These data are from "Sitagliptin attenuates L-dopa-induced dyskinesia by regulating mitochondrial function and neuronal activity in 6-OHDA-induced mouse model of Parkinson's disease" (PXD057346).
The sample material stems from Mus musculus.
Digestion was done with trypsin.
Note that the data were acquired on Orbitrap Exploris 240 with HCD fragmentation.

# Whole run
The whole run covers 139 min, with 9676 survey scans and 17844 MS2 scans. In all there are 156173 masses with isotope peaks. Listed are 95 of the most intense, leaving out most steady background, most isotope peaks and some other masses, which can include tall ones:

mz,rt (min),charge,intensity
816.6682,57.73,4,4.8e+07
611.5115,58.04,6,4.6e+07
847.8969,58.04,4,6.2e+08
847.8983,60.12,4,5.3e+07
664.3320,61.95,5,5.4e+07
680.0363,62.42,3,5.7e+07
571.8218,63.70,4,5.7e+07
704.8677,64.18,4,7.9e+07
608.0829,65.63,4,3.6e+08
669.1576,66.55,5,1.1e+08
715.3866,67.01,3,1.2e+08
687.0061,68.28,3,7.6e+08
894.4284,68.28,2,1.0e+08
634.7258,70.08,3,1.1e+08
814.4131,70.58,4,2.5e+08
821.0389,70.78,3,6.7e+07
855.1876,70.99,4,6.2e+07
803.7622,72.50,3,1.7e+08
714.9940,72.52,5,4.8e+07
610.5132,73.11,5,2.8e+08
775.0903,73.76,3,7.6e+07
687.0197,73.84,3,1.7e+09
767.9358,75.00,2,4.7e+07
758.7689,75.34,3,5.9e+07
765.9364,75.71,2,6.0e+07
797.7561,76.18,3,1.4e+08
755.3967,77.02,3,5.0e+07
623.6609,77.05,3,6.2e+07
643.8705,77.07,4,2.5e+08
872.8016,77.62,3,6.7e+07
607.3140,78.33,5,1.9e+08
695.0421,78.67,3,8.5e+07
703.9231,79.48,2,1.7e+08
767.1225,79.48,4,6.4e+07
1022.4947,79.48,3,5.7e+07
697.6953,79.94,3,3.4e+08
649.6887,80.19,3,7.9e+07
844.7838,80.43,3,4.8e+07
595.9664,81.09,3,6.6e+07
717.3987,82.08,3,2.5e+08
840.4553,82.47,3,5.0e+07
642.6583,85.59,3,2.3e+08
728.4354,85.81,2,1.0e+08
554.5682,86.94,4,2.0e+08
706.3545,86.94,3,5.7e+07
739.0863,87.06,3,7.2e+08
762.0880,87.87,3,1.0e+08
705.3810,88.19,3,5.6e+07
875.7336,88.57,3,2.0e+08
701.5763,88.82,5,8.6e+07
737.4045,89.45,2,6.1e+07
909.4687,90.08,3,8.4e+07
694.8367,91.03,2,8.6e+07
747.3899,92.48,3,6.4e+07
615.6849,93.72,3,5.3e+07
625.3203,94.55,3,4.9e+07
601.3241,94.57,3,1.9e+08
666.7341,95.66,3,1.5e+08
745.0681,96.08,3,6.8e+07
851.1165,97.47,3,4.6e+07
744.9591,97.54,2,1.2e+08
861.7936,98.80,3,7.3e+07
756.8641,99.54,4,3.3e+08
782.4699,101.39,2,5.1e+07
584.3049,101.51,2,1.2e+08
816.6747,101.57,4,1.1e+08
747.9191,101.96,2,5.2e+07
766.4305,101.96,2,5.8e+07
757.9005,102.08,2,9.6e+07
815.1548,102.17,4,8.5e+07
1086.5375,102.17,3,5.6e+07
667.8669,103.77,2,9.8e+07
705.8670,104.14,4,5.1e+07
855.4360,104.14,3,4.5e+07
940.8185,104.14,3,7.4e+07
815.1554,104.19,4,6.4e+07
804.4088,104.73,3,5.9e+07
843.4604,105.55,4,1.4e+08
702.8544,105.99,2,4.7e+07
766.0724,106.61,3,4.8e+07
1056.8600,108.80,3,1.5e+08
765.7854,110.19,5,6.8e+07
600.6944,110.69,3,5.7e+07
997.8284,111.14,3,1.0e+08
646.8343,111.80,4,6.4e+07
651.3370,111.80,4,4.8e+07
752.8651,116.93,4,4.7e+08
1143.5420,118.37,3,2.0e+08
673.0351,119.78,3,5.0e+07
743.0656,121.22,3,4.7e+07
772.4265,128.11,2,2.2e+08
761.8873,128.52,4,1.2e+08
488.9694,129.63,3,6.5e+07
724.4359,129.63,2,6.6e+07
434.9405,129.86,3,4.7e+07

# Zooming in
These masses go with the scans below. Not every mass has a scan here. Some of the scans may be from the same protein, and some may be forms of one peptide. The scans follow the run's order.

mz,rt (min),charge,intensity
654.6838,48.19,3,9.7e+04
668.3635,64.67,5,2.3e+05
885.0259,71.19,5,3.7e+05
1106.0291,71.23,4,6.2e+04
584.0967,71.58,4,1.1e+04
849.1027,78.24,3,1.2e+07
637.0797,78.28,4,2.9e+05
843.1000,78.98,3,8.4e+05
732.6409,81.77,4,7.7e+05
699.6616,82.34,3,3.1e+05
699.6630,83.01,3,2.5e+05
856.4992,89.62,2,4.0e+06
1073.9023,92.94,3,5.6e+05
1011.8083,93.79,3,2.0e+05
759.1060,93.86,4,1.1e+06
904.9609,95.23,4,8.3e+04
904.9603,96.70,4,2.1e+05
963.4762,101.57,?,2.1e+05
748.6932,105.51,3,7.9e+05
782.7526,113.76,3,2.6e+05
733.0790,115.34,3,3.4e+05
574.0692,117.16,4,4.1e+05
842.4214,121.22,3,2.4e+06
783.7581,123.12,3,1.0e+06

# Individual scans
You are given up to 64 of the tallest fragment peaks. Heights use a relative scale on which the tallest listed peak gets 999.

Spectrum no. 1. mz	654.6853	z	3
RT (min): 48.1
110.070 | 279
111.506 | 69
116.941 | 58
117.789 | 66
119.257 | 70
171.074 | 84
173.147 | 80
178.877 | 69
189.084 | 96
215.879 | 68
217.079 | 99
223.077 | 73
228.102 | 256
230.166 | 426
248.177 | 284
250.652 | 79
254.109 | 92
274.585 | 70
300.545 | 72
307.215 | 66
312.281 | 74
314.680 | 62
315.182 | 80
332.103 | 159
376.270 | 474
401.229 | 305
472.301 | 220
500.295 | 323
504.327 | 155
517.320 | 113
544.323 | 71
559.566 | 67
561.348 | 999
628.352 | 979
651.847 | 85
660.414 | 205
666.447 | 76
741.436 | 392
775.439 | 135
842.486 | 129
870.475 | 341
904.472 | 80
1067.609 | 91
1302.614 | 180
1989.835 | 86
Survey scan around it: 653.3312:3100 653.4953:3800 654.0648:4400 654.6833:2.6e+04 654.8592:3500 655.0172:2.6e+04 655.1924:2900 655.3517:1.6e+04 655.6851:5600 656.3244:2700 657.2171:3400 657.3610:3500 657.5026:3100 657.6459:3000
Rank 1: [TMT6plex]-GNVQLETSEDVGQK[TMT6plex]
Match confidence: high
From: Inositol-trisphosphate 3-kinase A (Itpka, Q8R071)
Marked peaks:
- 171.07: int(TS-H2O)
- 189.08: int(TS)
- 217.08: int(SE)
- 230.17: whole tag
- 332.10: int(SED)
- 376.27: y_1
- 401.23: b_2
- 472.30: a_3
- 500.30: b_3
- 504.33: y_2
- 544.32: y_3-NH3
- 561.35: y_3
- 628.35: b_4
- 660.41: y_4
- 741.44: b_5
- 775.44: y_5
- 842.49: a_6
- 870.48: b_6
- 904.47: y_6
- 1302.61: b_10

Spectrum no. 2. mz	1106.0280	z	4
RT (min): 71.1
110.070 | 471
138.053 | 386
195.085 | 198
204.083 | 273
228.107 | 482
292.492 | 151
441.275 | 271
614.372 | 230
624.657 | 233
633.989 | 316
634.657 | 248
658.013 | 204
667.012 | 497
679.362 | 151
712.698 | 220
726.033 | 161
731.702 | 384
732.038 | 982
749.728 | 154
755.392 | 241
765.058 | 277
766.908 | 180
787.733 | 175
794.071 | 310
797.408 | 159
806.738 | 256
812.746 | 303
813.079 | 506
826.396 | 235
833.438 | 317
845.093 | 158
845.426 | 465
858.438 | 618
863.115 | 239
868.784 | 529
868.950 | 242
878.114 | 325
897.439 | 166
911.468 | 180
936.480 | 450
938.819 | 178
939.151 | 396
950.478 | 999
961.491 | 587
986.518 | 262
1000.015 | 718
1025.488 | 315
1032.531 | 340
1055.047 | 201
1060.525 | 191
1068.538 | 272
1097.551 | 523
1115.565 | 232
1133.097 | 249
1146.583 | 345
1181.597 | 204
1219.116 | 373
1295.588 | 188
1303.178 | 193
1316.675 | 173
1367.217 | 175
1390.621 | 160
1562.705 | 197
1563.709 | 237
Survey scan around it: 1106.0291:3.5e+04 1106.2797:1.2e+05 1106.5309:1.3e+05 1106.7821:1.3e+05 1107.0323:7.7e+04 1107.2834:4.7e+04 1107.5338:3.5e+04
Rank 1: [TMT6plex]-IRDEDK[TMT6plex]ESTFGYVHGVSGPVVTAC[Carbamidomethyl]DM[Oxidation]AGAAM[Oxidation]YELVR
Match confidence: high
From: V-type proton ATPase catalytic subunit A (Atp6v1a, P50516)
Marked peaks:
- 110.07: immonium H
- 614.37: b_3
- 633.99: b_12+++
- 667.01: b_13+++
- 679.36: y_5
- 712.70: b_14+++
- 731.70: b_15+++
- 732.04: b_15+++ isotope
- 766.91: b_9++
- 812.75: b_18+++
- 813.08: b_18+++ isotope
- 826.40: y_6
- 833.44: y_7-CH4SO
- 845.09: b_19+++
- 845.43: b_19+++ isotope
- 858.44: b_5
- 868.95: b_11++
- 878.11: b_20+++
- 897.44: y_7
- 950.48: b_12++
- 961.49: y_9-CH4SO
- 1000.02: b_13++
- 1025.49: y_9
- 1032.53: y_10-CH4SO
- 1068.54: b_14++
- 1146.58: b_16++
- 1181.60: b_17-NH3++
- 1316.68: b_20++

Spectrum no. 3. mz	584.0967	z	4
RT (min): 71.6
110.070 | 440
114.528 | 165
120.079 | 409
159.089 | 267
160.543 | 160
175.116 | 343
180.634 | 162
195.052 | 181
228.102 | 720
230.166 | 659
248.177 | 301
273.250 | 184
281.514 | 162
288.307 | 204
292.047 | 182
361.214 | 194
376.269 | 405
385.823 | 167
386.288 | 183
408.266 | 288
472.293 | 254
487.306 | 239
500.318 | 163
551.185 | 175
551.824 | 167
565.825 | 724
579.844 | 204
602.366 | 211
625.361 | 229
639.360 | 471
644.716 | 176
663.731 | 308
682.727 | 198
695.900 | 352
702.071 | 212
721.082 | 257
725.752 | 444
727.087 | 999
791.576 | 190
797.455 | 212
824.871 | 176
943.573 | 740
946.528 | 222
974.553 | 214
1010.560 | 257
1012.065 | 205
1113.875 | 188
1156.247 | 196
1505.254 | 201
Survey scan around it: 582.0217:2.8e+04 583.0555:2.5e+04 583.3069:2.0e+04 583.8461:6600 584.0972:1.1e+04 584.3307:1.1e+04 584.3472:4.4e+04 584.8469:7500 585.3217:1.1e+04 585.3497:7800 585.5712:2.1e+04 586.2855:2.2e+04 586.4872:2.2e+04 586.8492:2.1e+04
Rank 1: [TMT6plex]-DIK[TMT6plex]WEFIPSK[TMT6plex]NLR
Match confidence: very high
From: V-type proton ATPase catalytic subunit A (Atp6v1a, P50516)
Marked peaks:
- 120.08: immonium F
- 159.09: immonium W
- 175.12: y_1
- 230.17: whole tag
- 408.27: b_3++
- 472.29: y_6++
- 565.83: b_5++
- 579.84: precursor-NH3++++
- 602.37: y_8++
- 639.36: b_6++
- 644.72: b_10+++
- 663.73: y_12+++
- 682.73: b_11+++
- 695.90: b_7++
- 943.57: y_6

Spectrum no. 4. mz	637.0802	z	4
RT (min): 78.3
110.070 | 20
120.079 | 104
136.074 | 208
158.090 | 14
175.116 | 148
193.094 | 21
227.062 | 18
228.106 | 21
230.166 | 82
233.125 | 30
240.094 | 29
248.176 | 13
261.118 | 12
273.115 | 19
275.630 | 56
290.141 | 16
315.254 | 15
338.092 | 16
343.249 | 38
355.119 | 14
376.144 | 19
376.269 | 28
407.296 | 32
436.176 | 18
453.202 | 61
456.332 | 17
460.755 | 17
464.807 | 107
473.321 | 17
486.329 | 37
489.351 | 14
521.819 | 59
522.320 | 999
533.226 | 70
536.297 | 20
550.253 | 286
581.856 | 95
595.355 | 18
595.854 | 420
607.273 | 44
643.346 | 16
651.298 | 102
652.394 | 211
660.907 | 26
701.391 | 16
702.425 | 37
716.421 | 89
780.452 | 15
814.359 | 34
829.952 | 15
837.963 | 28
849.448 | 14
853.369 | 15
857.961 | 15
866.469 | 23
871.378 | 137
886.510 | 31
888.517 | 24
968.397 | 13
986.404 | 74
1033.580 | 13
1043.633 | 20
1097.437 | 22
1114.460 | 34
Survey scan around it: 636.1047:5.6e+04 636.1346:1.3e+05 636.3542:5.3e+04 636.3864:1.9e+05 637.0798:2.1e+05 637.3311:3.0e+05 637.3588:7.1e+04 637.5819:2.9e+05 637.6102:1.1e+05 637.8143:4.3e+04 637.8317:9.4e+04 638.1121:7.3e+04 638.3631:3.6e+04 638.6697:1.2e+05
Rank 1: [TMT6plex]-LIK[TMT6plex]DDFLQQN[Deamidated]GYTPYDR
Match confidence: very high
From: V-type proton ATPase catalytic subunit A (Atp6v1a, P50516)
Marked peaks:
- 120.08: immonium F
- 136.07: immonium Y
- 158.09: y_1-NH3
- 175.12: y_1
- 230.17: whole tag
- 233.13: int(PY-CO)
- 261.12: int(PY)
- 273.12: y_2-NH3
- 275.63: y_4++
- 290.14: y_2
- 315.25: a_1
- 343.25: b_1
- 376.14: int(PYD)
- 407.30: b_3++
- 436.18: y_3-NH3
- 453.20: y_3
- 456.33: b_2
- 464.81: b_4++
- 522.32: b_5++
- 533.23: y_4-NH3
- 550.25: y_4
- 595.85: b_6++
- 651.30: y_5
- 652.39: b_7++
- 701.39: int(IK[TMT6plex]DD)
- 716.42: b_8++
- 780.45: b_9++
- 814.36: y_6
- 837.96: b_10++
- 853.37: y_7-H2O
- 857.96: b_11-NH3++
- 866.47: b_11++
- 871.38: y_7
- 968.40: y_8-H2O
- 986.40: y_8
- 1043.63: b_5
- 1097.44: y_9-NH3
- 1114.46: y_9

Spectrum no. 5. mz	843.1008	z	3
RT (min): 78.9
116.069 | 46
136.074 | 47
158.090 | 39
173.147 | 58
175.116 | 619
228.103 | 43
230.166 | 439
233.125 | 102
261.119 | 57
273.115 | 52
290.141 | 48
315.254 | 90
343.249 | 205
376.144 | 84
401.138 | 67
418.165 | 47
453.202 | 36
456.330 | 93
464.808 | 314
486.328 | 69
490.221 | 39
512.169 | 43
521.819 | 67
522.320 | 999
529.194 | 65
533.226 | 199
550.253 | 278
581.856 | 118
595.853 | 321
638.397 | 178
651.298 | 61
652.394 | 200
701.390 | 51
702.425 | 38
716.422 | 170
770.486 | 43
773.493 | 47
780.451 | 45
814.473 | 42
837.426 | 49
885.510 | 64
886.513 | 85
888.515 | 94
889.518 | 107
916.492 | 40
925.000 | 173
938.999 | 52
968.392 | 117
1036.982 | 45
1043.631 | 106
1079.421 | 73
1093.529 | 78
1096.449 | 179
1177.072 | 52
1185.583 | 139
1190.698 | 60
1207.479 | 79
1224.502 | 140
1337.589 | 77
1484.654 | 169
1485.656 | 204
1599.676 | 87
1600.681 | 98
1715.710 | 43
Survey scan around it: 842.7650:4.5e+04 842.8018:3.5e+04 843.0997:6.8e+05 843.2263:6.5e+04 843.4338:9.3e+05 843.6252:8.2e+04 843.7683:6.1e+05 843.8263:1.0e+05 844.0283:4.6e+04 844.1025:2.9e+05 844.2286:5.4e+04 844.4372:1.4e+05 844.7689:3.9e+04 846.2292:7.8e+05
Against scan 4, this peptide measures about 18.01 Da lighter. The peaks in common include scan 4's b_7++, b_8++, b_9++, y_1, y_2, y_3, y_4 and y_5. Moved by the same mass: that scan's y_8 to 968.39, y_9 to 1096.45.
Rank 1: [TMT6plex]-LIK[TMT6plex]DDFLQQN[Ammonia-loss]GYTPYDR
Match confidence: moderate
From: V-type proton ATPase catalytic subunit A (Atp6v1a, P50516), if the peptide is right
Marked peaks:
- 136.07: immonium Y
- 158.09: y_1-NH3
- 175.12: y_1
- 230.17: whole tag
- 233.13: int(PY-CO)
- 261.12: int(PY)
- 273.12: y_2-NH3
- 290.14: y_2
- 315.25: a_1
- 343.25: b_1
- 376.14: int(PYD)
- 453.20: y_3
- 456.33: b_2
- 464.81: b_4++
- 522.32: b_5++
- 533.23: y_4-NH3
- 550.25: y_4
- 595.85: b_6++
- 651.30: y_5
- 652.39: b_7++
- 701.39: int(IK[TMT6plex]DD)
- 716.42: b_8++
- 780.45: b_9++
- 837.43: precursor-NH3+++
- 939.00: b_12++
- 968.39: y_8
- 1043.63: b_5
- 1079.42: y_9-NH3
- 1096.45: y_9
- 1190.70: b_6
- 1207.48: y_10-NH3
- 1224.50: y_10
- 1337.59: y_11
- 1484.65: y_12
- 1485.66: y_12 isotope
- 1599.68: y_13
- 1600.68: y_13 isotope

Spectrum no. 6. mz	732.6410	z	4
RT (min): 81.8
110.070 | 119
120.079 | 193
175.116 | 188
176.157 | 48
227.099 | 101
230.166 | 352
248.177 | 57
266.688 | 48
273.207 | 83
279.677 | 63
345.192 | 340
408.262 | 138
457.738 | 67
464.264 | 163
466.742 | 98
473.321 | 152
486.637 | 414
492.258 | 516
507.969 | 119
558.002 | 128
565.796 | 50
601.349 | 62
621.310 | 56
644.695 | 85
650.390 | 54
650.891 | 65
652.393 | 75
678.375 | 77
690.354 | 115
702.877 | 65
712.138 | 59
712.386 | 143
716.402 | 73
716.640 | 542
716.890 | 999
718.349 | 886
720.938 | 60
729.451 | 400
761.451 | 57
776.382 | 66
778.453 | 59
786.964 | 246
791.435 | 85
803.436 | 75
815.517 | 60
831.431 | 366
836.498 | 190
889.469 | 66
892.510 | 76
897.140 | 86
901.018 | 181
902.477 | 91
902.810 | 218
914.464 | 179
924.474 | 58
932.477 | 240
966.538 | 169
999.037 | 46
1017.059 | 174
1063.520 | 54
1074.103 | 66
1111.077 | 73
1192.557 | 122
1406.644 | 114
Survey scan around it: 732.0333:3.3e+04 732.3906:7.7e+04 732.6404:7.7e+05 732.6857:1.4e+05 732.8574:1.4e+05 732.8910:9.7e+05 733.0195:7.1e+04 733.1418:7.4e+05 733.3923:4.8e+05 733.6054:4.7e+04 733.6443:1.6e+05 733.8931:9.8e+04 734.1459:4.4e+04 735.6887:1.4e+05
Rank 1: [TMT6plex]-DFPELTMEVDGK[TMT6plex]VESIM[Oxidation]K[TMT6plex]R
Match confidence: very high
From: V-type proton ATPase catalytic subunit A (Atp6v1a, P50516)
Marked peaks:
- 120.08: immonium F
- 175.12: y_1
- 230.17: whole tag
- 266.69: y_2++
- 345.19: b_1
- 464.26: a_2
- 492.26: b_2
- 507.97: y_9+++
- 690.35: a_4
- 716.64: precursor-CH4SO++++
- 716.89: precursor-CH4SO++++ isotope
- 718.35: b_4
- 729.45: y_9-CH4SO++
- 761.45: y_9++
- 803.44: a_5
- 815.52: y_5-CH4SO
- 831.43: b_5
- 914.46: b_6-H2O
- 932.48: b_6
- 1063.52: b_7
- 1192.56: b_8
- 1406.64: b_10

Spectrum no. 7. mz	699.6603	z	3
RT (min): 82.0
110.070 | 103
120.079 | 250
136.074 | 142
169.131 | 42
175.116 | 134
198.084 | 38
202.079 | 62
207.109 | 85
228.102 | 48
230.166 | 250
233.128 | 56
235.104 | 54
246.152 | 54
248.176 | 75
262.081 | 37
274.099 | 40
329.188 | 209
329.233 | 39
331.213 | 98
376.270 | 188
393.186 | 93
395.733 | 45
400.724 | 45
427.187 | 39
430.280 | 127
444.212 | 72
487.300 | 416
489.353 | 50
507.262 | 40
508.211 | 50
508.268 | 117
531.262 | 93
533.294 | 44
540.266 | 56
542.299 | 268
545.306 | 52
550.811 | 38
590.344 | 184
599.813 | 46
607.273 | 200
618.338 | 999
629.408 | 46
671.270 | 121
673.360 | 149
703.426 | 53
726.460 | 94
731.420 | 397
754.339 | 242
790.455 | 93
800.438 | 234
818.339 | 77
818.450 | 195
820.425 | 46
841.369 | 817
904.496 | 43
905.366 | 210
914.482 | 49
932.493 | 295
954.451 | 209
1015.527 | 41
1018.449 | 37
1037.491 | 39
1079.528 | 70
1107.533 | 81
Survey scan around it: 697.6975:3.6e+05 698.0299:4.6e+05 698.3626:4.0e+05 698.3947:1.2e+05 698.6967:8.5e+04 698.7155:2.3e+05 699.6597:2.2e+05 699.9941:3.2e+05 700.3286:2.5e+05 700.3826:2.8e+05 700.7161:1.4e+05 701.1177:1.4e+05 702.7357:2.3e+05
Rank 1: [TMT6plex]-TVGMLSNM[Oxidation]ISFYDM[Oxidation]AR
Match confidence: very high
From: V-type proton ATPase catalytic subunit A (Atp6v1a, P50516)
Marked peaks:
- 120.08: immonium F
- 136.07: immonium Y
- 175.12: y_1
- 202.08: int(SN)
- 207.11: int(SF-CO)
- 230.17: whole tag
- 235.10: int(SF)
- 246.15: y_2
- 262.08: int(NM[Oxidation])
- 329.19: y_3-CH4SO
- 331.21: b_1
- 393.19: y_3
- 430.28: b_2
- 444.21: y_4-CH4SO
- 487.30: b_3
- 508.21: y_4
- 590.34: a_4
- 607.27: y_5-CH4SO
- 618.34: b_4
- 671.27: y_5
- 703.43: a_5
- 731.42: b_5
- 754.34: y_6-CH4SO
- 790.46: a_6
- 800.44: b_6-H2O
- 818.34: y_6
- 818.45: b_6
- 841.37: y_7-CH4SO
- 904.50: a_7
- 905.37: y_7
- 914.48: b_7-H2O
- 932.49: b_7
- 954.45: y_8-CH4SO
- 1015.53: b_8-CH4SO
- 1018.45: y_8
- 1079.53: b_8

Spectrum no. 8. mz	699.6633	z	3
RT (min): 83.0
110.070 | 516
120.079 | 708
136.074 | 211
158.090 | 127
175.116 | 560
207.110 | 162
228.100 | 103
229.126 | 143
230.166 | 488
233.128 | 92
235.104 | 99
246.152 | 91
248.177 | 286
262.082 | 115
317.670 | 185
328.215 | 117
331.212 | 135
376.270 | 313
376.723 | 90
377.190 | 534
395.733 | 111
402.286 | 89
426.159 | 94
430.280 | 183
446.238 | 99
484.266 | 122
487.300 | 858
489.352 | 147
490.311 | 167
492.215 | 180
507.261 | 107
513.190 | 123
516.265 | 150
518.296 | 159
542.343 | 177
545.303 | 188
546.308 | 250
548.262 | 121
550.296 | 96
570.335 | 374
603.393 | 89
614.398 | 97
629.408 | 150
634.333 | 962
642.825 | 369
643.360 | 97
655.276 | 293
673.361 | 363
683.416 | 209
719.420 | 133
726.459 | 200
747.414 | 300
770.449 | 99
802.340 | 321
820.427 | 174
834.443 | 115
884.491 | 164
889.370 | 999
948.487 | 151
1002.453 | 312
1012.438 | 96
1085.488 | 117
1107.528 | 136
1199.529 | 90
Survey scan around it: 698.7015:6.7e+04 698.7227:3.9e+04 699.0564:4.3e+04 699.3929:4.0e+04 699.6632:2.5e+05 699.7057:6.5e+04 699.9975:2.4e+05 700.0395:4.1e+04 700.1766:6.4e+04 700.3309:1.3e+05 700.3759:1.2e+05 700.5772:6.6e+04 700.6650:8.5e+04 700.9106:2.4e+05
The same precursor as scan 7. A modification may sit on another residue here, which would move the fragments between the two sites. Recurring here: scan 7's b_1, b_2, b_3, y_1 and y_2.
Rank 1: [TMT6plex]-TVGM[Oxidation]LSNM[Oxidation]ISFYDMAR
Match confidence: very high
From: V-type proton ATPase catalytic subunit A (Atp6v1a, P50516)
Marked peaks:
- 120.08: immonium F
- 136.07: immonium Y
- 158.09: y_1-NH3
- 175.12: y_1
- 207.11: int(SF-CO)
- 229.13: y_2-NH3
- 230.17: whole tag
- 235.10: int(SF)
- 246.15: y_2
- 262.08: int(NM[Oxidation])
- 331.21: b_1
- 377.19: y_3
- 402.29: a_2
- 426.16: int(FYD)
- 430.28: b_2
- 487.30: b_3
- 492.22: y_4
- 513.19: int(SFYD)
- 570.34: b_4-CH4SO
- 634.33: b_4
- 655.28: y_5
- 683.42: b_5-CH4SO
- 719.42: a_5
- 747.41: b_5
- 770.45: b_6-CH4SO
- 802.34: y_6
- 834.44: b_6
- 884.49: b_7-CH4SO
- 889.37: y_7
- 948.49: b_7
- 1002.45: y_8
- 1085.49: y_9-CH4SO
- 1199.53: y_10-CH4SO

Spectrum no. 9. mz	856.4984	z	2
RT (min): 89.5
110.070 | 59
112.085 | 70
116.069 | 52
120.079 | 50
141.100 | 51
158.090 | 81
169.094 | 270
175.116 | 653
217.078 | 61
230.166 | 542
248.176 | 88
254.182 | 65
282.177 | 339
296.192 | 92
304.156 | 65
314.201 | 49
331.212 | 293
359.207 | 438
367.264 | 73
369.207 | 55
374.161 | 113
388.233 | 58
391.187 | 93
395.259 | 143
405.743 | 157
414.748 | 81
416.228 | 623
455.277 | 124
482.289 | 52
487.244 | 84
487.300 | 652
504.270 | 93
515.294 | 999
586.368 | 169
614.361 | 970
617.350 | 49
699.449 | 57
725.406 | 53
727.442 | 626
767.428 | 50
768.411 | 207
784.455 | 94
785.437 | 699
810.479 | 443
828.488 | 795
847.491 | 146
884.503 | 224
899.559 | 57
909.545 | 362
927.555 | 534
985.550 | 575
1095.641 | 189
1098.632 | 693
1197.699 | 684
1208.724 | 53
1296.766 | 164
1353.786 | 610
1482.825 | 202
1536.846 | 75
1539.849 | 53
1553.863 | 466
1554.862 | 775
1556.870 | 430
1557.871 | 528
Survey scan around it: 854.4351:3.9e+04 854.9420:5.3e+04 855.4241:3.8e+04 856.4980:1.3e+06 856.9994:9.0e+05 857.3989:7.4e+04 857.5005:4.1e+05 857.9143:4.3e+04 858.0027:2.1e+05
Rank 1: [TMT6plex]-EGVVITVPAIISER
Match confidence: very high
From: Synaptosomal-associated protein 47 (Snap47, Q8R570)
Marked peaks:
- 112.09: immonium R-NH3
- 141.10: int(PA-CO)
- 158.09: y_1-NH3
- 169.09: int(PA)
- 175.12: y_1
- 217.08: int(SE)
- 230.17: whole tag
- 282.18: int(PAI)
- 296.19: int(VIT-H2O)
- 304.16: y_2
- 314.20: int(VIT)
- 331.21: a_1
- 359.21: b_1
- 369.21: int(TVPA)
- 374.16: y_3-NH3
- 388.23: a_2
- 391.19: y_3
- 395.26: int(PAII)
- 416.23: b_2
- 482.29: int(PAIIS)
- 487.24: y_4-NH3
- 487.30: a_3
- 504.27: y_4
- 515.29: b_3
- 586.37: a_4
- 614.36: b_4
- 617.35: y_5
- 699.45: a_5
- 727.44: b_5
- 767.43: y_7-H2O
- 768.41: y_7-NH3
- 785.44: y_7
- 810.48: b_6-H2O
- 828.49: b_6
- 847.49: precursor-H2O++
- 884.50: y_8
- 899.56: a_7
- 909.55: b_7-H2O
- 927.56: b_7
- 985.55: y_9
- 1095.64: b_9
- 1098.63: y_10
- 1197.70: y_11
- 1208.72: b_10
- 1296.77: y_12
- 1353.79: y_13

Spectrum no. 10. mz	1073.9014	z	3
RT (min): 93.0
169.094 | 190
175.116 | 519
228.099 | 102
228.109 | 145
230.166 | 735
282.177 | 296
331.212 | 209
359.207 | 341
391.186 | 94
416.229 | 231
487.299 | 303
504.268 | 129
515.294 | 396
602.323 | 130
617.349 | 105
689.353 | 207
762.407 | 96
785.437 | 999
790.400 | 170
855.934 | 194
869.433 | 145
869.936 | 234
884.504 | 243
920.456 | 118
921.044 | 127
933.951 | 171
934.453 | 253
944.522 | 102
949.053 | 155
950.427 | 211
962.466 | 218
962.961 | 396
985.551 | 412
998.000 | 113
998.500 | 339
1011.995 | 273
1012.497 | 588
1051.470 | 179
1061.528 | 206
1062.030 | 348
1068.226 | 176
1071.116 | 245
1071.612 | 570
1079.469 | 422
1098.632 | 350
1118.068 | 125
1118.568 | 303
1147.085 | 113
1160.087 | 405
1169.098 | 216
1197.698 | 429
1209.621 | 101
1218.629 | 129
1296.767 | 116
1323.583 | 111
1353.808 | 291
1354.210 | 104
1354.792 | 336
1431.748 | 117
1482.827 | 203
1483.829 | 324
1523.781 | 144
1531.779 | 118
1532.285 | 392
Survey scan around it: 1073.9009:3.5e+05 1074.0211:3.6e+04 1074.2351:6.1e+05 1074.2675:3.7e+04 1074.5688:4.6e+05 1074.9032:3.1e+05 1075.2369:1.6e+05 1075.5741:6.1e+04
Relative to scan 9, the neutral mass is about 1507.70 Da heavier. Recurring here: scan 9's y_4, y_5, y_7, y_8, y_9, y_10, y_11 and y_12.
Rank 1: [TMT6plex]-EGVSSTC[Carbamidomethyl]EPFGK[TMT6plex]EGVVITVPAIISER
Match confidence: very high
From: Synaptosomal-associated protein 47 (Snap47, Q8R570)
Marked peaks:
- 169.09: int(PA)
- 175.12: y_1
- 230.17: whole tag
- 282.18: int(PAI)
- 331.21: a_1
- 359.21: b_1
- 391.19: y_3
- 416.23: b_2
- 487.30: a_3
- 504.27: y_4
- 515.29: b_3
- 602.32: b_4
- 617.35: y_5
- 689.35: b_5
- 762.41: a_6
- 785.44: y_7
- 790.40: b_6
- 869.43: b_12++
- 869.94: b_12++ isotope
- 884.50: y_8
- 933.95: b_13++
- 934.45: b_13++ isotope
- 949.05: y_16++
- 950.43: b_7
- 962.47: b_14++
- 962.96: b_14++ isotope
- 985.55: y_9
- 1012.00: b_15++
- 1012.50: b_15++ isotope
- 1051.47: a_8
- 1061.53: b_16++
- 1062.03: b_16++ isotope
- 1068.23: precursor-NH3+++
- 1071.12: y_18++
- 1071.61: y_18++ isotope
- 1079.47: b_8
- 1098.63: y_10
- 1118.07: b_17++
- 1118.57: b_17++ isotope
- 1160.09: b_18-NH3++
- 1197.70: y_11
- 1209.62: b_19-NH3++
- 1296.77: y_12
- 1323.58: b_10
- 1482.83: y_14
- 1483.83: y_14 isotope

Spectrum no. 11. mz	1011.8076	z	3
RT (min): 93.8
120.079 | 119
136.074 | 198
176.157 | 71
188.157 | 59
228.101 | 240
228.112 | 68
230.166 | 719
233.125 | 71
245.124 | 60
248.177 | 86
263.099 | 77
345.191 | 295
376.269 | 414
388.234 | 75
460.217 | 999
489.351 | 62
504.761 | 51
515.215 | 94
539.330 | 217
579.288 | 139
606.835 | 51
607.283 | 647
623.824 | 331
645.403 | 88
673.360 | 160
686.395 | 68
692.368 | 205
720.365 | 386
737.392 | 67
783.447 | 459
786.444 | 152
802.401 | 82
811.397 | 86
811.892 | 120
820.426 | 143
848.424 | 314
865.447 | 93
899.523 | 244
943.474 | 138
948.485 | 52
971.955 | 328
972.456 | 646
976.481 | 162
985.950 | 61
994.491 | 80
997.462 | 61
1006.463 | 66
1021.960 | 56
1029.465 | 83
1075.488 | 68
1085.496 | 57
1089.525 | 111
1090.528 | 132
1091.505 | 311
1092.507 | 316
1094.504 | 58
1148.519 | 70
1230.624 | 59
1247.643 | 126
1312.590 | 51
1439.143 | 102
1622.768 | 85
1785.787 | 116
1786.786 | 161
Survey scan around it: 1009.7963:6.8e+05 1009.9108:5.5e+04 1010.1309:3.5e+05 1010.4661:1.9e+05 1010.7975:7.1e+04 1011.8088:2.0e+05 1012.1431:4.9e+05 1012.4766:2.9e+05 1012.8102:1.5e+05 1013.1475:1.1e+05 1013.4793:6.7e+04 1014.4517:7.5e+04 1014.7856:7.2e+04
Rank 1: [TMT6plex]-DDFLQQN[Deamidated]GYTPYDRFC[Carbamidomethyl]PFYK[TMT6plex]
Match confidence: very high
From: V-type proton ATPase catalytic subunit A (Atp6v1a, P50516)
Marked peaks:
- 120.08: immonium F
- 136.07: immonium Y
- 230.17: whole tag
- 245.12: int(PF)
- 263.10: int(DF)
- 345.19: b_1
- 376.27: y_1
- 460.22: b_2
- 539.33: y_2
- 579.29: a_3
- 607.28: b_3
- 623.82: y_7++
- 686.40: y_3
- 692.37: a_4
- 720.37: b_4
- 783.45: y_4
- 811.40: y_10++
- 811.89: y_10++ isotope
- 820.43: a_5
- 848.42: b_5
- 943.47: y_5
- 948.49: a_6
- 971.96: y_13++
- 972.46: y_13++ isotope
- 976.48: b_6
- 1029.47: y_14++
- 1091.51: b_7
- 1092.51: b_7 isotope
- 1148.52: b_8

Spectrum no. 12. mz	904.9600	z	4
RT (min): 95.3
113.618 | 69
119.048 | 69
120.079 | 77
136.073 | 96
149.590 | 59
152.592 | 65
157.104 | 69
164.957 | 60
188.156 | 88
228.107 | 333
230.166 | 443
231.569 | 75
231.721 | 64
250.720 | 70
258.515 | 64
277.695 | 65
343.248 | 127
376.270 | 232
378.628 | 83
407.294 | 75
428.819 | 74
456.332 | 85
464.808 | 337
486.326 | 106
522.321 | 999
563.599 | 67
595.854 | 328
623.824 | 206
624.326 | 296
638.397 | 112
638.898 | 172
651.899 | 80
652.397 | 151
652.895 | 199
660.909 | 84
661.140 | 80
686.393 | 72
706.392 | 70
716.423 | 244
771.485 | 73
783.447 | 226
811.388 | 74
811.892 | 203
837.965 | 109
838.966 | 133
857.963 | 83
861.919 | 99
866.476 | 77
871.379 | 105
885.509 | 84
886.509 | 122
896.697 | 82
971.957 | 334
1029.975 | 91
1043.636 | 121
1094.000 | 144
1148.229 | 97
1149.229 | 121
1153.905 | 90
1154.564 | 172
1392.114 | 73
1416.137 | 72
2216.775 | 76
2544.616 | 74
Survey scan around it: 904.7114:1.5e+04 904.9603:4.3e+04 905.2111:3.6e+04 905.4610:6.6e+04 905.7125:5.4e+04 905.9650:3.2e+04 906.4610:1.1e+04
Relative to scan 11, this peptide measures about 583.41 Da heavier. Shared peaks include scan 11's y_1, y_3, y_4, y_7++, y_10++ and y_13++. Moved by the same mass: that scan's b_2 to 1043.64 (b_5 here).
Rank 1: [TMT6plex]-LIK[TMT6plex]DDFLQQN[Deamidated]GYTPYDRFC[Carbamidomethyl]PFYK[TMT6plex]
Match confidence: high
From: V-type proton ATPase catalytic subunit A (Atp6v1a, P50516)
Marked peaks:
- 120.08: immonium F
- 136.07: immonium Y
- 230.17: whole tag
- 343.25: b_1
- 376.27: y_1
- 407.29: b_3++
- 456.33: b_2
- 464.81: b_4++
- 522.32: b_5++
- 595.85: b_6++
- 623.82: y_7++
- 624.33: y_7++ isotope
- 652.40: b_7++
- 652.90: b_7++ isotope
- 686.39: y_3
- 716.42: b_8++
- 783.45: y_4
- 811.39: y_10++
- 837.97: b_10++
- 857.96: b_11-NH3++
- 861.92: y_11++
- 866.48: b_11++
- 971.96: y_13++
- 1043.64: b_5

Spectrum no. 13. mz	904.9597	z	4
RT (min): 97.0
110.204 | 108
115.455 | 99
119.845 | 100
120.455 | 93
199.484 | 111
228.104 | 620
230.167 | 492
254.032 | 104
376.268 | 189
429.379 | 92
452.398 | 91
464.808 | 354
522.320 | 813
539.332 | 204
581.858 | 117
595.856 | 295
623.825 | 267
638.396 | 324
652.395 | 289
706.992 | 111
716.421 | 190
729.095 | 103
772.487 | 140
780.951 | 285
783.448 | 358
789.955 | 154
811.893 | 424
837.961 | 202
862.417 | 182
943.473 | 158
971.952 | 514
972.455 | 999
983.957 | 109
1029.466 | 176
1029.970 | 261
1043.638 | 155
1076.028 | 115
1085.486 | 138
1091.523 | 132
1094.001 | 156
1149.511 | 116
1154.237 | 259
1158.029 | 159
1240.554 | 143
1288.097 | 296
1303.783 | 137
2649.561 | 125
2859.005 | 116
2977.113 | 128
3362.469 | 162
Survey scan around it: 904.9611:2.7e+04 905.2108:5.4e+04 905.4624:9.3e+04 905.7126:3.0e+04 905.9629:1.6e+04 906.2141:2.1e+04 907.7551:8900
The same precursor as scan 12, but 2 min later. The peaks in common include scan 12's b_6++, b_7++, b_8++, b_10++, y_1, y_4, y_7++ and y_13++.
Rank 1: [TMT6plex]-LIK[TMT6plex]DDFLQQN[Deamidated]GYTPYDRFC[Carbamidomethyl]PFYK[TMT6plex]
Match confidence: high
From: V-type proton ATPase catalytic subunit A (Atp6v1a, P50516)
Marked peaks:
- 230.17: whole tag
- 376.27: y_1
- 464.81: b_4++
- 522.32: b_5++
- 539.33: y_2
- 595.86: b_6++
- 623.83: y_7++
- 652.40: b_7++
- 716.42: b_8++
- 783.45: y_4
- 837.96: b_10++
- 943.47: y_5
- 971.95: y_13++
- 972.46: y_13++ isotope
- 1029.47: y_14++
- 1029.97: y_14++ isotope
- 1043.64: b_5
- 1303.78: b_7

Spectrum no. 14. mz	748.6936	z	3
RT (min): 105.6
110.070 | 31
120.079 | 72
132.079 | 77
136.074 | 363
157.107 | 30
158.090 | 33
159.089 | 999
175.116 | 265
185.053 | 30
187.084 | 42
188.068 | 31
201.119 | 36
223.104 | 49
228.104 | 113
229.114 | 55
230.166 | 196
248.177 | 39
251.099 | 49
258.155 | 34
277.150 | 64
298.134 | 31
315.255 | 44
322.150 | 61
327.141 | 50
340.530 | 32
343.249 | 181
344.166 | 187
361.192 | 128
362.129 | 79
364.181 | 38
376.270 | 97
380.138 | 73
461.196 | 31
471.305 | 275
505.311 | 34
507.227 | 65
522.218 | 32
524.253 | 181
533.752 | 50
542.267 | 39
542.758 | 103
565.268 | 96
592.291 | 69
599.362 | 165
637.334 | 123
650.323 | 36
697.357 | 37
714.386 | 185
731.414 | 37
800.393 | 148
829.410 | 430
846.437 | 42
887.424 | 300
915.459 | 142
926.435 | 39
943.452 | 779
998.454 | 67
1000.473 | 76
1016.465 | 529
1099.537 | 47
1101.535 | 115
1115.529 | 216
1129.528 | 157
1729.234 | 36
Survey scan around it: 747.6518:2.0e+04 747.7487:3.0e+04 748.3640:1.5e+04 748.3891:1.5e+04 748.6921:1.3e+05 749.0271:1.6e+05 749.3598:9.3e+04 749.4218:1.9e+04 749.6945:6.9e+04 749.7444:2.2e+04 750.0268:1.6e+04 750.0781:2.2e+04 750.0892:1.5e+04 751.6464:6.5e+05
Rank 1: [TMT6plex]-LQQDDNWVESYLYWR
Match confidence: very high
From: Motile sperm domain-containing protein 2 (Mospd2, Q9CWP6)
Marked peaks:
- 136.07: immonium Y
- 157.11: y_1-H2O
- 158.09: y_1-NH3
- 159.09: immonium W
- 175.12: y_1
- 201.12: int(VE-CO)
- 223.10: int(SY-CO)
- 229.11: int(VE)
- 230.17: whole tag
- 251.10: int(SY)
- 277.15: int(YL)
- 315.26: a_1
- 343.25: b_1
- 344.17: y_2-NH3
- 361.19: y_2
- 362.13: int(ESY-H2O)
- 364.18: int(SYL)
- 380.14: int(ESY)
- 471.31: b_2
- 507.23: y_3-NH3
- 524.25: y_3
- 599.36: b_3
- 637.33: y_4
- 697.36: b_4-NH3
- 714.39: b_4
- 800.39: y_5
- 829.41: b_5
- 887.42: y_6
- 915.46: a_6
- 943.45: b_6
- 998.45: y_7-H2O
- 1016.47: y_7
- 1101.54: a_7
- 1115.53: y_8
- 1129.53: b_7

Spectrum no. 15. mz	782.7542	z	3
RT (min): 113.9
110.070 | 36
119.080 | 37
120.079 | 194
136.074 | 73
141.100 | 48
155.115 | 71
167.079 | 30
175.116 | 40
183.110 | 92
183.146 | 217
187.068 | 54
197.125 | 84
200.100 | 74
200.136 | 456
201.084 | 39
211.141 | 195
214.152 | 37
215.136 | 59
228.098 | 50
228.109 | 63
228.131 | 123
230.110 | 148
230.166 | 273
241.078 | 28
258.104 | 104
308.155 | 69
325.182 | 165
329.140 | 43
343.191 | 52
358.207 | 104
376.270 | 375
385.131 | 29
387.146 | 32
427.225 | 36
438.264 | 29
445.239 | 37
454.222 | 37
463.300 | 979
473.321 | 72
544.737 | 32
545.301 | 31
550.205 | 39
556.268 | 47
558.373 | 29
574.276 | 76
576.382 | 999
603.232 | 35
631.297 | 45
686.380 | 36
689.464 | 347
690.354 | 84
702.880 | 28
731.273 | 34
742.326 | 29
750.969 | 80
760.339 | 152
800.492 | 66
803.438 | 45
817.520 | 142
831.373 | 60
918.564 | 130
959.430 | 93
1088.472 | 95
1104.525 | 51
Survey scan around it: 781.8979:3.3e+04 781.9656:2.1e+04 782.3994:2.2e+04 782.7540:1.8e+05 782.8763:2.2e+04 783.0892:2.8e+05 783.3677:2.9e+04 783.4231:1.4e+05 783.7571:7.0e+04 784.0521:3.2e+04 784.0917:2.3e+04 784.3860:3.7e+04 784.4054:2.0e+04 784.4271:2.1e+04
Rank 1: NLPLFSEGEAQELTQILSK[TMT6plex]
Match confidence: very high
From: Synaptosomal-associated protein 47 (Snap47, Q8R570)
Marked peaks:
- 120.08: immonium F
- 183.15: int(LP-CO)
- 187.07: int(EG)
- 197.13: int(LT-H2O)
- 200.10: int(AQ)
- 200.14: a_2
- 201.08: int(EA)
- 211.14: int(LP)
- 215.14: int(LT)
- 228.13: b_2
- 230.11: int(TQ)
- 230.17: whole tag
- 258.10: int(QE)
- 308.16: b_3-NH3
- 325.18: b_3
- 329.14: int(EAQ)
- 343.19: int(LTQ)
- 358.21: int(PLF)
- 376.27: y_1
- 387.15: int(EGEA)
- 438.26: b_4
- 445.24: int(PLFS)
- 463.30: y_2
- 558.37: y_3-H2O
- 574.28: int(PLFSE)
- 576.38: y_3
- 631.30: int(PLFSEG)
- 689.46: y_4
- 800.49: y_5-NH3
- 817.52: y_5
- 918.56: y_6

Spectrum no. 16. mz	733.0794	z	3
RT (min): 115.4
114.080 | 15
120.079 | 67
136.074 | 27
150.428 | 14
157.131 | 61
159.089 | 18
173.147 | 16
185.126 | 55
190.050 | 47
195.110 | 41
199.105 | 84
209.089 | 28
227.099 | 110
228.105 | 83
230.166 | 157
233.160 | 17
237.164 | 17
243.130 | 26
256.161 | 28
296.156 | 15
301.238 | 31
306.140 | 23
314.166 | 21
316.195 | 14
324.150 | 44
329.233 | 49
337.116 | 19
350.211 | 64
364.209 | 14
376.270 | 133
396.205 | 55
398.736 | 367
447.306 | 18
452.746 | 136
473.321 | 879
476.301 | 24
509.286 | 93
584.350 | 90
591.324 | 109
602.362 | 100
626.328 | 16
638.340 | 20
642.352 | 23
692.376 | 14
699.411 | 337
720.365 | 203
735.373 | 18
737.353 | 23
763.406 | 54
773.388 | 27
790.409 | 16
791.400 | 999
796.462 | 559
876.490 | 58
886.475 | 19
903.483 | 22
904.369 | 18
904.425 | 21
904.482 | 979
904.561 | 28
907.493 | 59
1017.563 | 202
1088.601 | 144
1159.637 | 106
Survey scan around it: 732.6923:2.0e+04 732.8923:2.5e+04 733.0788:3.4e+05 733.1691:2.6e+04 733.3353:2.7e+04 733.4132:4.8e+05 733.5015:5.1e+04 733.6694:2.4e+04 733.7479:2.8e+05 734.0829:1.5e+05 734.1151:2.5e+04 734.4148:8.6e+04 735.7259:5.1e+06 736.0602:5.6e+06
Rank 1: [TMT6plex]-VFDEAILAALEPPEPK[TMT6plex]
Match confidence: very high
From: Cell division control protein 42 homolog (Cdc42, P60766)
Marked peaks:
- 120.08: immonium F
- 157.13: int(AI-CO)
- 185.13: int(AI)
- 195.11: int(PP)
- 199.11: int(EP-CO)
- 209.09: int(EP-H2O)
- 227.10: int(EP)
- 230.17: whole tag
- 237.16: y_2++
- 243.13: int(LE)
- 256.16: int(LAA)
- 296.16: int(EAI-H2O)
- 301.24: a_1
- 306.14: int(EPP-H2O)
- 314.17: int(EAI)
- 324.15: int(EPP)
- 329.23: b_1
- 350.21: y_4++
- 376.27: y_1
- 398.74: y_5++
- 473.32: y_2
- 476.30: b_2
- 584.35: y_3-H2O
- 591.32: b_3
- 602.36: y_3
- 699.41: y_4
- 720.37: b_4
- 763.41: a_5
- 773.39: b_5-H2O
- 791.40: b_5
- 796.46: y_5
- 876.49: a_6
- 886.48: b_6-H2O
- 904.48: b_6
- 907.49: y_6-H2O
- 1017.56: b_7
- 1088.60: b_8
- 1159.64: b_9

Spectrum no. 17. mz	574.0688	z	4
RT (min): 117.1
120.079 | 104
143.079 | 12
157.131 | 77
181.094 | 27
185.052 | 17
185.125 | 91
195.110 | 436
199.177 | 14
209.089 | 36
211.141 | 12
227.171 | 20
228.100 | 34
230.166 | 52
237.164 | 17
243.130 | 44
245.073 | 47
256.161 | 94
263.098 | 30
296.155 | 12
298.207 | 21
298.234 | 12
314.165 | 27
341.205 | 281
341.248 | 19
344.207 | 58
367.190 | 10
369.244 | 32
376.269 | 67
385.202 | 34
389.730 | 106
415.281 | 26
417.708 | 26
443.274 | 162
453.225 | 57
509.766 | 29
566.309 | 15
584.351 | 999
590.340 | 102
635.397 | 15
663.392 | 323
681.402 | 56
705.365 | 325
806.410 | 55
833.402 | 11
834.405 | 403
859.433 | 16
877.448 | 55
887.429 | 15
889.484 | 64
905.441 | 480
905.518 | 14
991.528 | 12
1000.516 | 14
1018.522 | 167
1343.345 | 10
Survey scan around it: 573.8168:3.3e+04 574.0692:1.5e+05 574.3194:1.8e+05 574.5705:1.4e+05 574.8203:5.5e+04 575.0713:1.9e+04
Rank 1: [TMT6plex]-NVFDEAILAALEPPE[Dehydrated]PK[TMT6plex]
Match confidence: high
From: Cell division control protein 42 homolog (Cdc42, P60766)
Marked peaks:
- 120.08: immonium F
- 143.08: int(AA)
- 157.13: int(AI-CO)
- 181.09: int(PE[Dehydrated]-CO)
- 185.13: int(AI)
- 195.11: int(PP)
- 199.18: int(IL-CO)
- 209.09: int(PE[Dehydrated])
- 227.17: int(IL)
- 230.17: whole tag
- 237.16: y_2++
- 243.13: int(LE)
- 245.07: int(DE)
- 256.16: int(LAA)
- 263.10: int(FD)
- 296.16: int(EAI-H2O)
- 298.21: int(AIL)
- 314.17: int(EAI)
- 341.21: y_4++
- 344.21: b_1
- 369.24: int(AILA)
- 376.27: y_1
- 385.20: int(AALE)
- 389.73: y_5++
- 415.28: a_2
- 443.27: b_2
- 584.35: y_3
- 590.34: b_3
- 663.39: y_4-H2O
- 681.40: y_4
- 705.37: b_4
- 806.41: a_5
- 834.41: b_5
- 877.45: a_6
- 887.43: b_6-H2O
- 889.48: y_6-H2O
- 905.44: b_6
- 1000.52: b_7-H2O
- 1018.52: b_7

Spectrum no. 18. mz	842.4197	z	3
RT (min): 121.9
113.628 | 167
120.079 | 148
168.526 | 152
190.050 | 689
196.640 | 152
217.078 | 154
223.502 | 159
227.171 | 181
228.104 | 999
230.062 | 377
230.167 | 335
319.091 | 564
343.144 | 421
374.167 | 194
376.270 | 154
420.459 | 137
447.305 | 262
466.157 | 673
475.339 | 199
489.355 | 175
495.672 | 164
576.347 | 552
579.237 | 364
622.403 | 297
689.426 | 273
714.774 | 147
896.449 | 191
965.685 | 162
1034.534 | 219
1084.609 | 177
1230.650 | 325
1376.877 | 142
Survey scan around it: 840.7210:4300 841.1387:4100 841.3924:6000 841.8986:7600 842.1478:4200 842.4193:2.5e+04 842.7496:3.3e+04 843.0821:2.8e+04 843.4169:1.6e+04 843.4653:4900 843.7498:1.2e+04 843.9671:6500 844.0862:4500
Rank 1: unassigned

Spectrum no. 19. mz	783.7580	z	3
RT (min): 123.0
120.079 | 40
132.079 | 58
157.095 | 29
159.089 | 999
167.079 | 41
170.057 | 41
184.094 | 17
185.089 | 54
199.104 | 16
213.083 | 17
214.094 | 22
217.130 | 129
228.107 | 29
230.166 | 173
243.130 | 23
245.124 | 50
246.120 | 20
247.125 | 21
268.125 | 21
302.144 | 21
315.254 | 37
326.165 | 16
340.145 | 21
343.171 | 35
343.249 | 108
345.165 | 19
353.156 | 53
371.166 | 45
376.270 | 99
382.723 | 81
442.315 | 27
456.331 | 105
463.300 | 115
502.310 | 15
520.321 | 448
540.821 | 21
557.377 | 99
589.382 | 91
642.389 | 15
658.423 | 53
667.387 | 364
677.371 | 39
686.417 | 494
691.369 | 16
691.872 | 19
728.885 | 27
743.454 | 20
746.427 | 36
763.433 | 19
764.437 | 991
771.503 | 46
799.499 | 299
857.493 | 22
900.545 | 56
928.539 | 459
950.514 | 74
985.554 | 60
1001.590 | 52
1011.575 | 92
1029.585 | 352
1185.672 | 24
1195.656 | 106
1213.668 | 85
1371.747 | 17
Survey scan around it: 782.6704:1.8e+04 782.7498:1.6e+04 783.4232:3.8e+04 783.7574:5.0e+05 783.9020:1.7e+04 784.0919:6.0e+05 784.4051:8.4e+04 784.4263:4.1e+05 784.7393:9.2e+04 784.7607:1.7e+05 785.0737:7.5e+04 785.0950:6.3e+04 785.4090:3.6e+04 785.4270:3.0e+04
Rank 1: [TMT6plex]-LLTELETPSWWPFGSK[TMT6plex]
Match confidence: very high
From: Synaptosomal-associated protein 47 (Snap47, Q8R570)
Marked peaks:
- 120.08: immonium F
- 157.10: int(PS-CO)
- 159.09: immonium W
- 167.08: int(PS-H2O)
- 185.09: int(PS)
- 199.10: int(TP)
- 217.13: int(PF-CO)
- 230.17: whole tag
- 243.13: int(EL)
- 245.12: int(PF)
- 302.14: int(PFG)
- 315.25: a_1
- 343.25: b_1
- 353.16: int(PSW-H2O)
- 371.17: int(PSW)
- 376.27: y_1
- 382.72: y_5++
- 456.33: b_2
- 463.30: y_2
- 502.31: y_3-H2O
- 520.32: y_3
- 557.38: b_3
- 658.42: a_4
- 667.39: y_4
- 686.42: b_4
- 746.43: y_5-H2O
- 764.44: y_5
- 771.50: a_5
- 799.50: b_5
- 900.55: a_6
- 928.54: b_6
- 950.51: y_6
- 1001.59: a_7
- 1011.58: b_7-H2O
- 1029.59: b_7
- 1185.67: a_9
- 1195.66: b_9-H2O
- 1213.67: b_9

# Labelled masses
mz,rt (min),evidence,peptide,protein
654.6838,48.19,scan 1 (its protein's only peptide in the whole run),[TMT6plex]-GNVQLETSEDVGQK[TMT6plex],Itpka (rests on one peptide)
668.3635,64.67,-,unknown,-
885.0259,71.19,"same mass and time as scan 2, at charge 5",[TMT6plex]-IRDEDK[TMT6plex]ESTFGYVHGVSGPVVTAC[Carbamidomethyl]DM[Oxidation]AGAAM[Oxidation]YELVR,Atp6v1a
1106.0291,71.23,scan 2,[TMT6plex]-IRDEDK[TMT6plex]ESTFGYVHGVSGPVVTAC[Carbamidomethyl]DM[Oxidation]AGAAM[Oxidation]YELVR,Atp6v1a
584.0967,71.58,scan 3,[TMT6plex]-DIK[TMT6plex]WEFIPSK[TMT6plex]NLR,Atp6v1a
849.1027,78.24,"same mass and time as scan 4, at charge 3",[TMT6plex]-LIK[TMT6plex]DDFLQQN[Deamidated]GYTPYDR,Atp6v1a
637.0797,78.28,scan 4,[TMT6plex]-LIK[TMT6plex]DDFLQQN[Deamidated]GYTPYDR,Atp6v1a
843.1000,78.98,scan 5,[TMT6plex]-LIK[TMT6plex]DDFLQQN[Ammonia-loss]GYTPYDR (uncertain),"Atp6v1a, if the peptide is right"
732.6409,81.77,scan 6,[TMT6plex]-DFPELTMEVDGK[TMT6plex]VESIM[Oxidation]K[TMT6plex]R,Atp6v1a
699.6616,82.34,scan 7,[TMT6plex]-TVGMLSNM[Oxidation]ISFYDM[Oxidation]AR,Atp6v1a
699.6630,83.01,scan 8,[TMT6plex]-TVGM[Oxidation]LSNM[Oxidation]ISFYDMAR,Atp6v1a
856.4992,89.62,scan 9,[TMT6plex]-EGVVITVPAIISER,Snap47
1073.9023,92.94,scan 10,[TMT6plex]-EGVSSTC[Carbamidomethyl]EPFGK[TMT6plex]EGVVITVPAIISER,Snap47
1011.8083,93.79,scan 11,[TMT6plex]-DDFLQQN[Deamidated]GYTPYDRFC[Carbamidomethyl]PFYK[TMT6plex],Atp6v1a
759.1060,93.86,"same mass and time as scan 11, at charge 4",[TMT6plex]-DDFLQQN[Deamidated]GYTPYDRFC[Carbamidomethyl]PFYK[TMT6plex],Atp6v1a
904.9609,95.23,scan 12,[TMT6plex]-LIK[TMT6plex]DDFLQQN[Deamidated]GYTPYDRFC[Carbamidomethyl]PFYK[TMT6plex],Atp6v1a
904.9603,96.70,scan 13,[TMT6plex]-LIK[TMT6plex]DDFLQQN[Deamidated]GYTPYDRFC[Carbamidomethyl]PFYK[TMT6plex],Atp6v1a
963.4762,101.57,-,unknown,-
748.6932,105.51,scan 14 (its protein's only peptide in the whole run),[TMT6plex]-LQQDDNWVESYLYWR,Mospd2 (rests on one peptide)
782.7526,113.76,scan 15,NLPLFSEGEAQELTQILSK[TMT6plex],Snap47
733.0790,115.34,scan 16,[TMT6plex]-VFDEAILAALEPPEPK[TMT6plex],Cdc42
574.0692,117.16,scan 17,[TMT6plex]-NVFDEAILAALEPPE[Dehydrated]PK[TMT6plex],Cdc42
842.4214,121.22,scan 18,unknown,-
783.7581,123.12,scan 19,[TMT6plex]-LLTELETPSWWPFGSK[TMT6plex],Snap47

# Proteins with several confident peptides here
- Scans 2, 3, 4, 6, 7, 8, 11, 12 and 13: 7 peptides of V-type proton ATPase catalytic subunit A (Atp6v1a, P50516). These scans cover residues 9-44, 130-142, 290-308 and 514-552 of its 617 residues. Scan 5 may belong here too.
- Scans 9, 10, 15 and 19: 4 peptides of Synaptosomal-associated protein 47 (Snap47, Q8R570). These scans cover residues 167-182, 194-219 and 351-369 of its 413 residues.
- Scans 16 and 17: 2 peptides of Cell division control protein 42 homolog (Cdc42, P60766). These scans cover residues 167-183 of its 191 residues.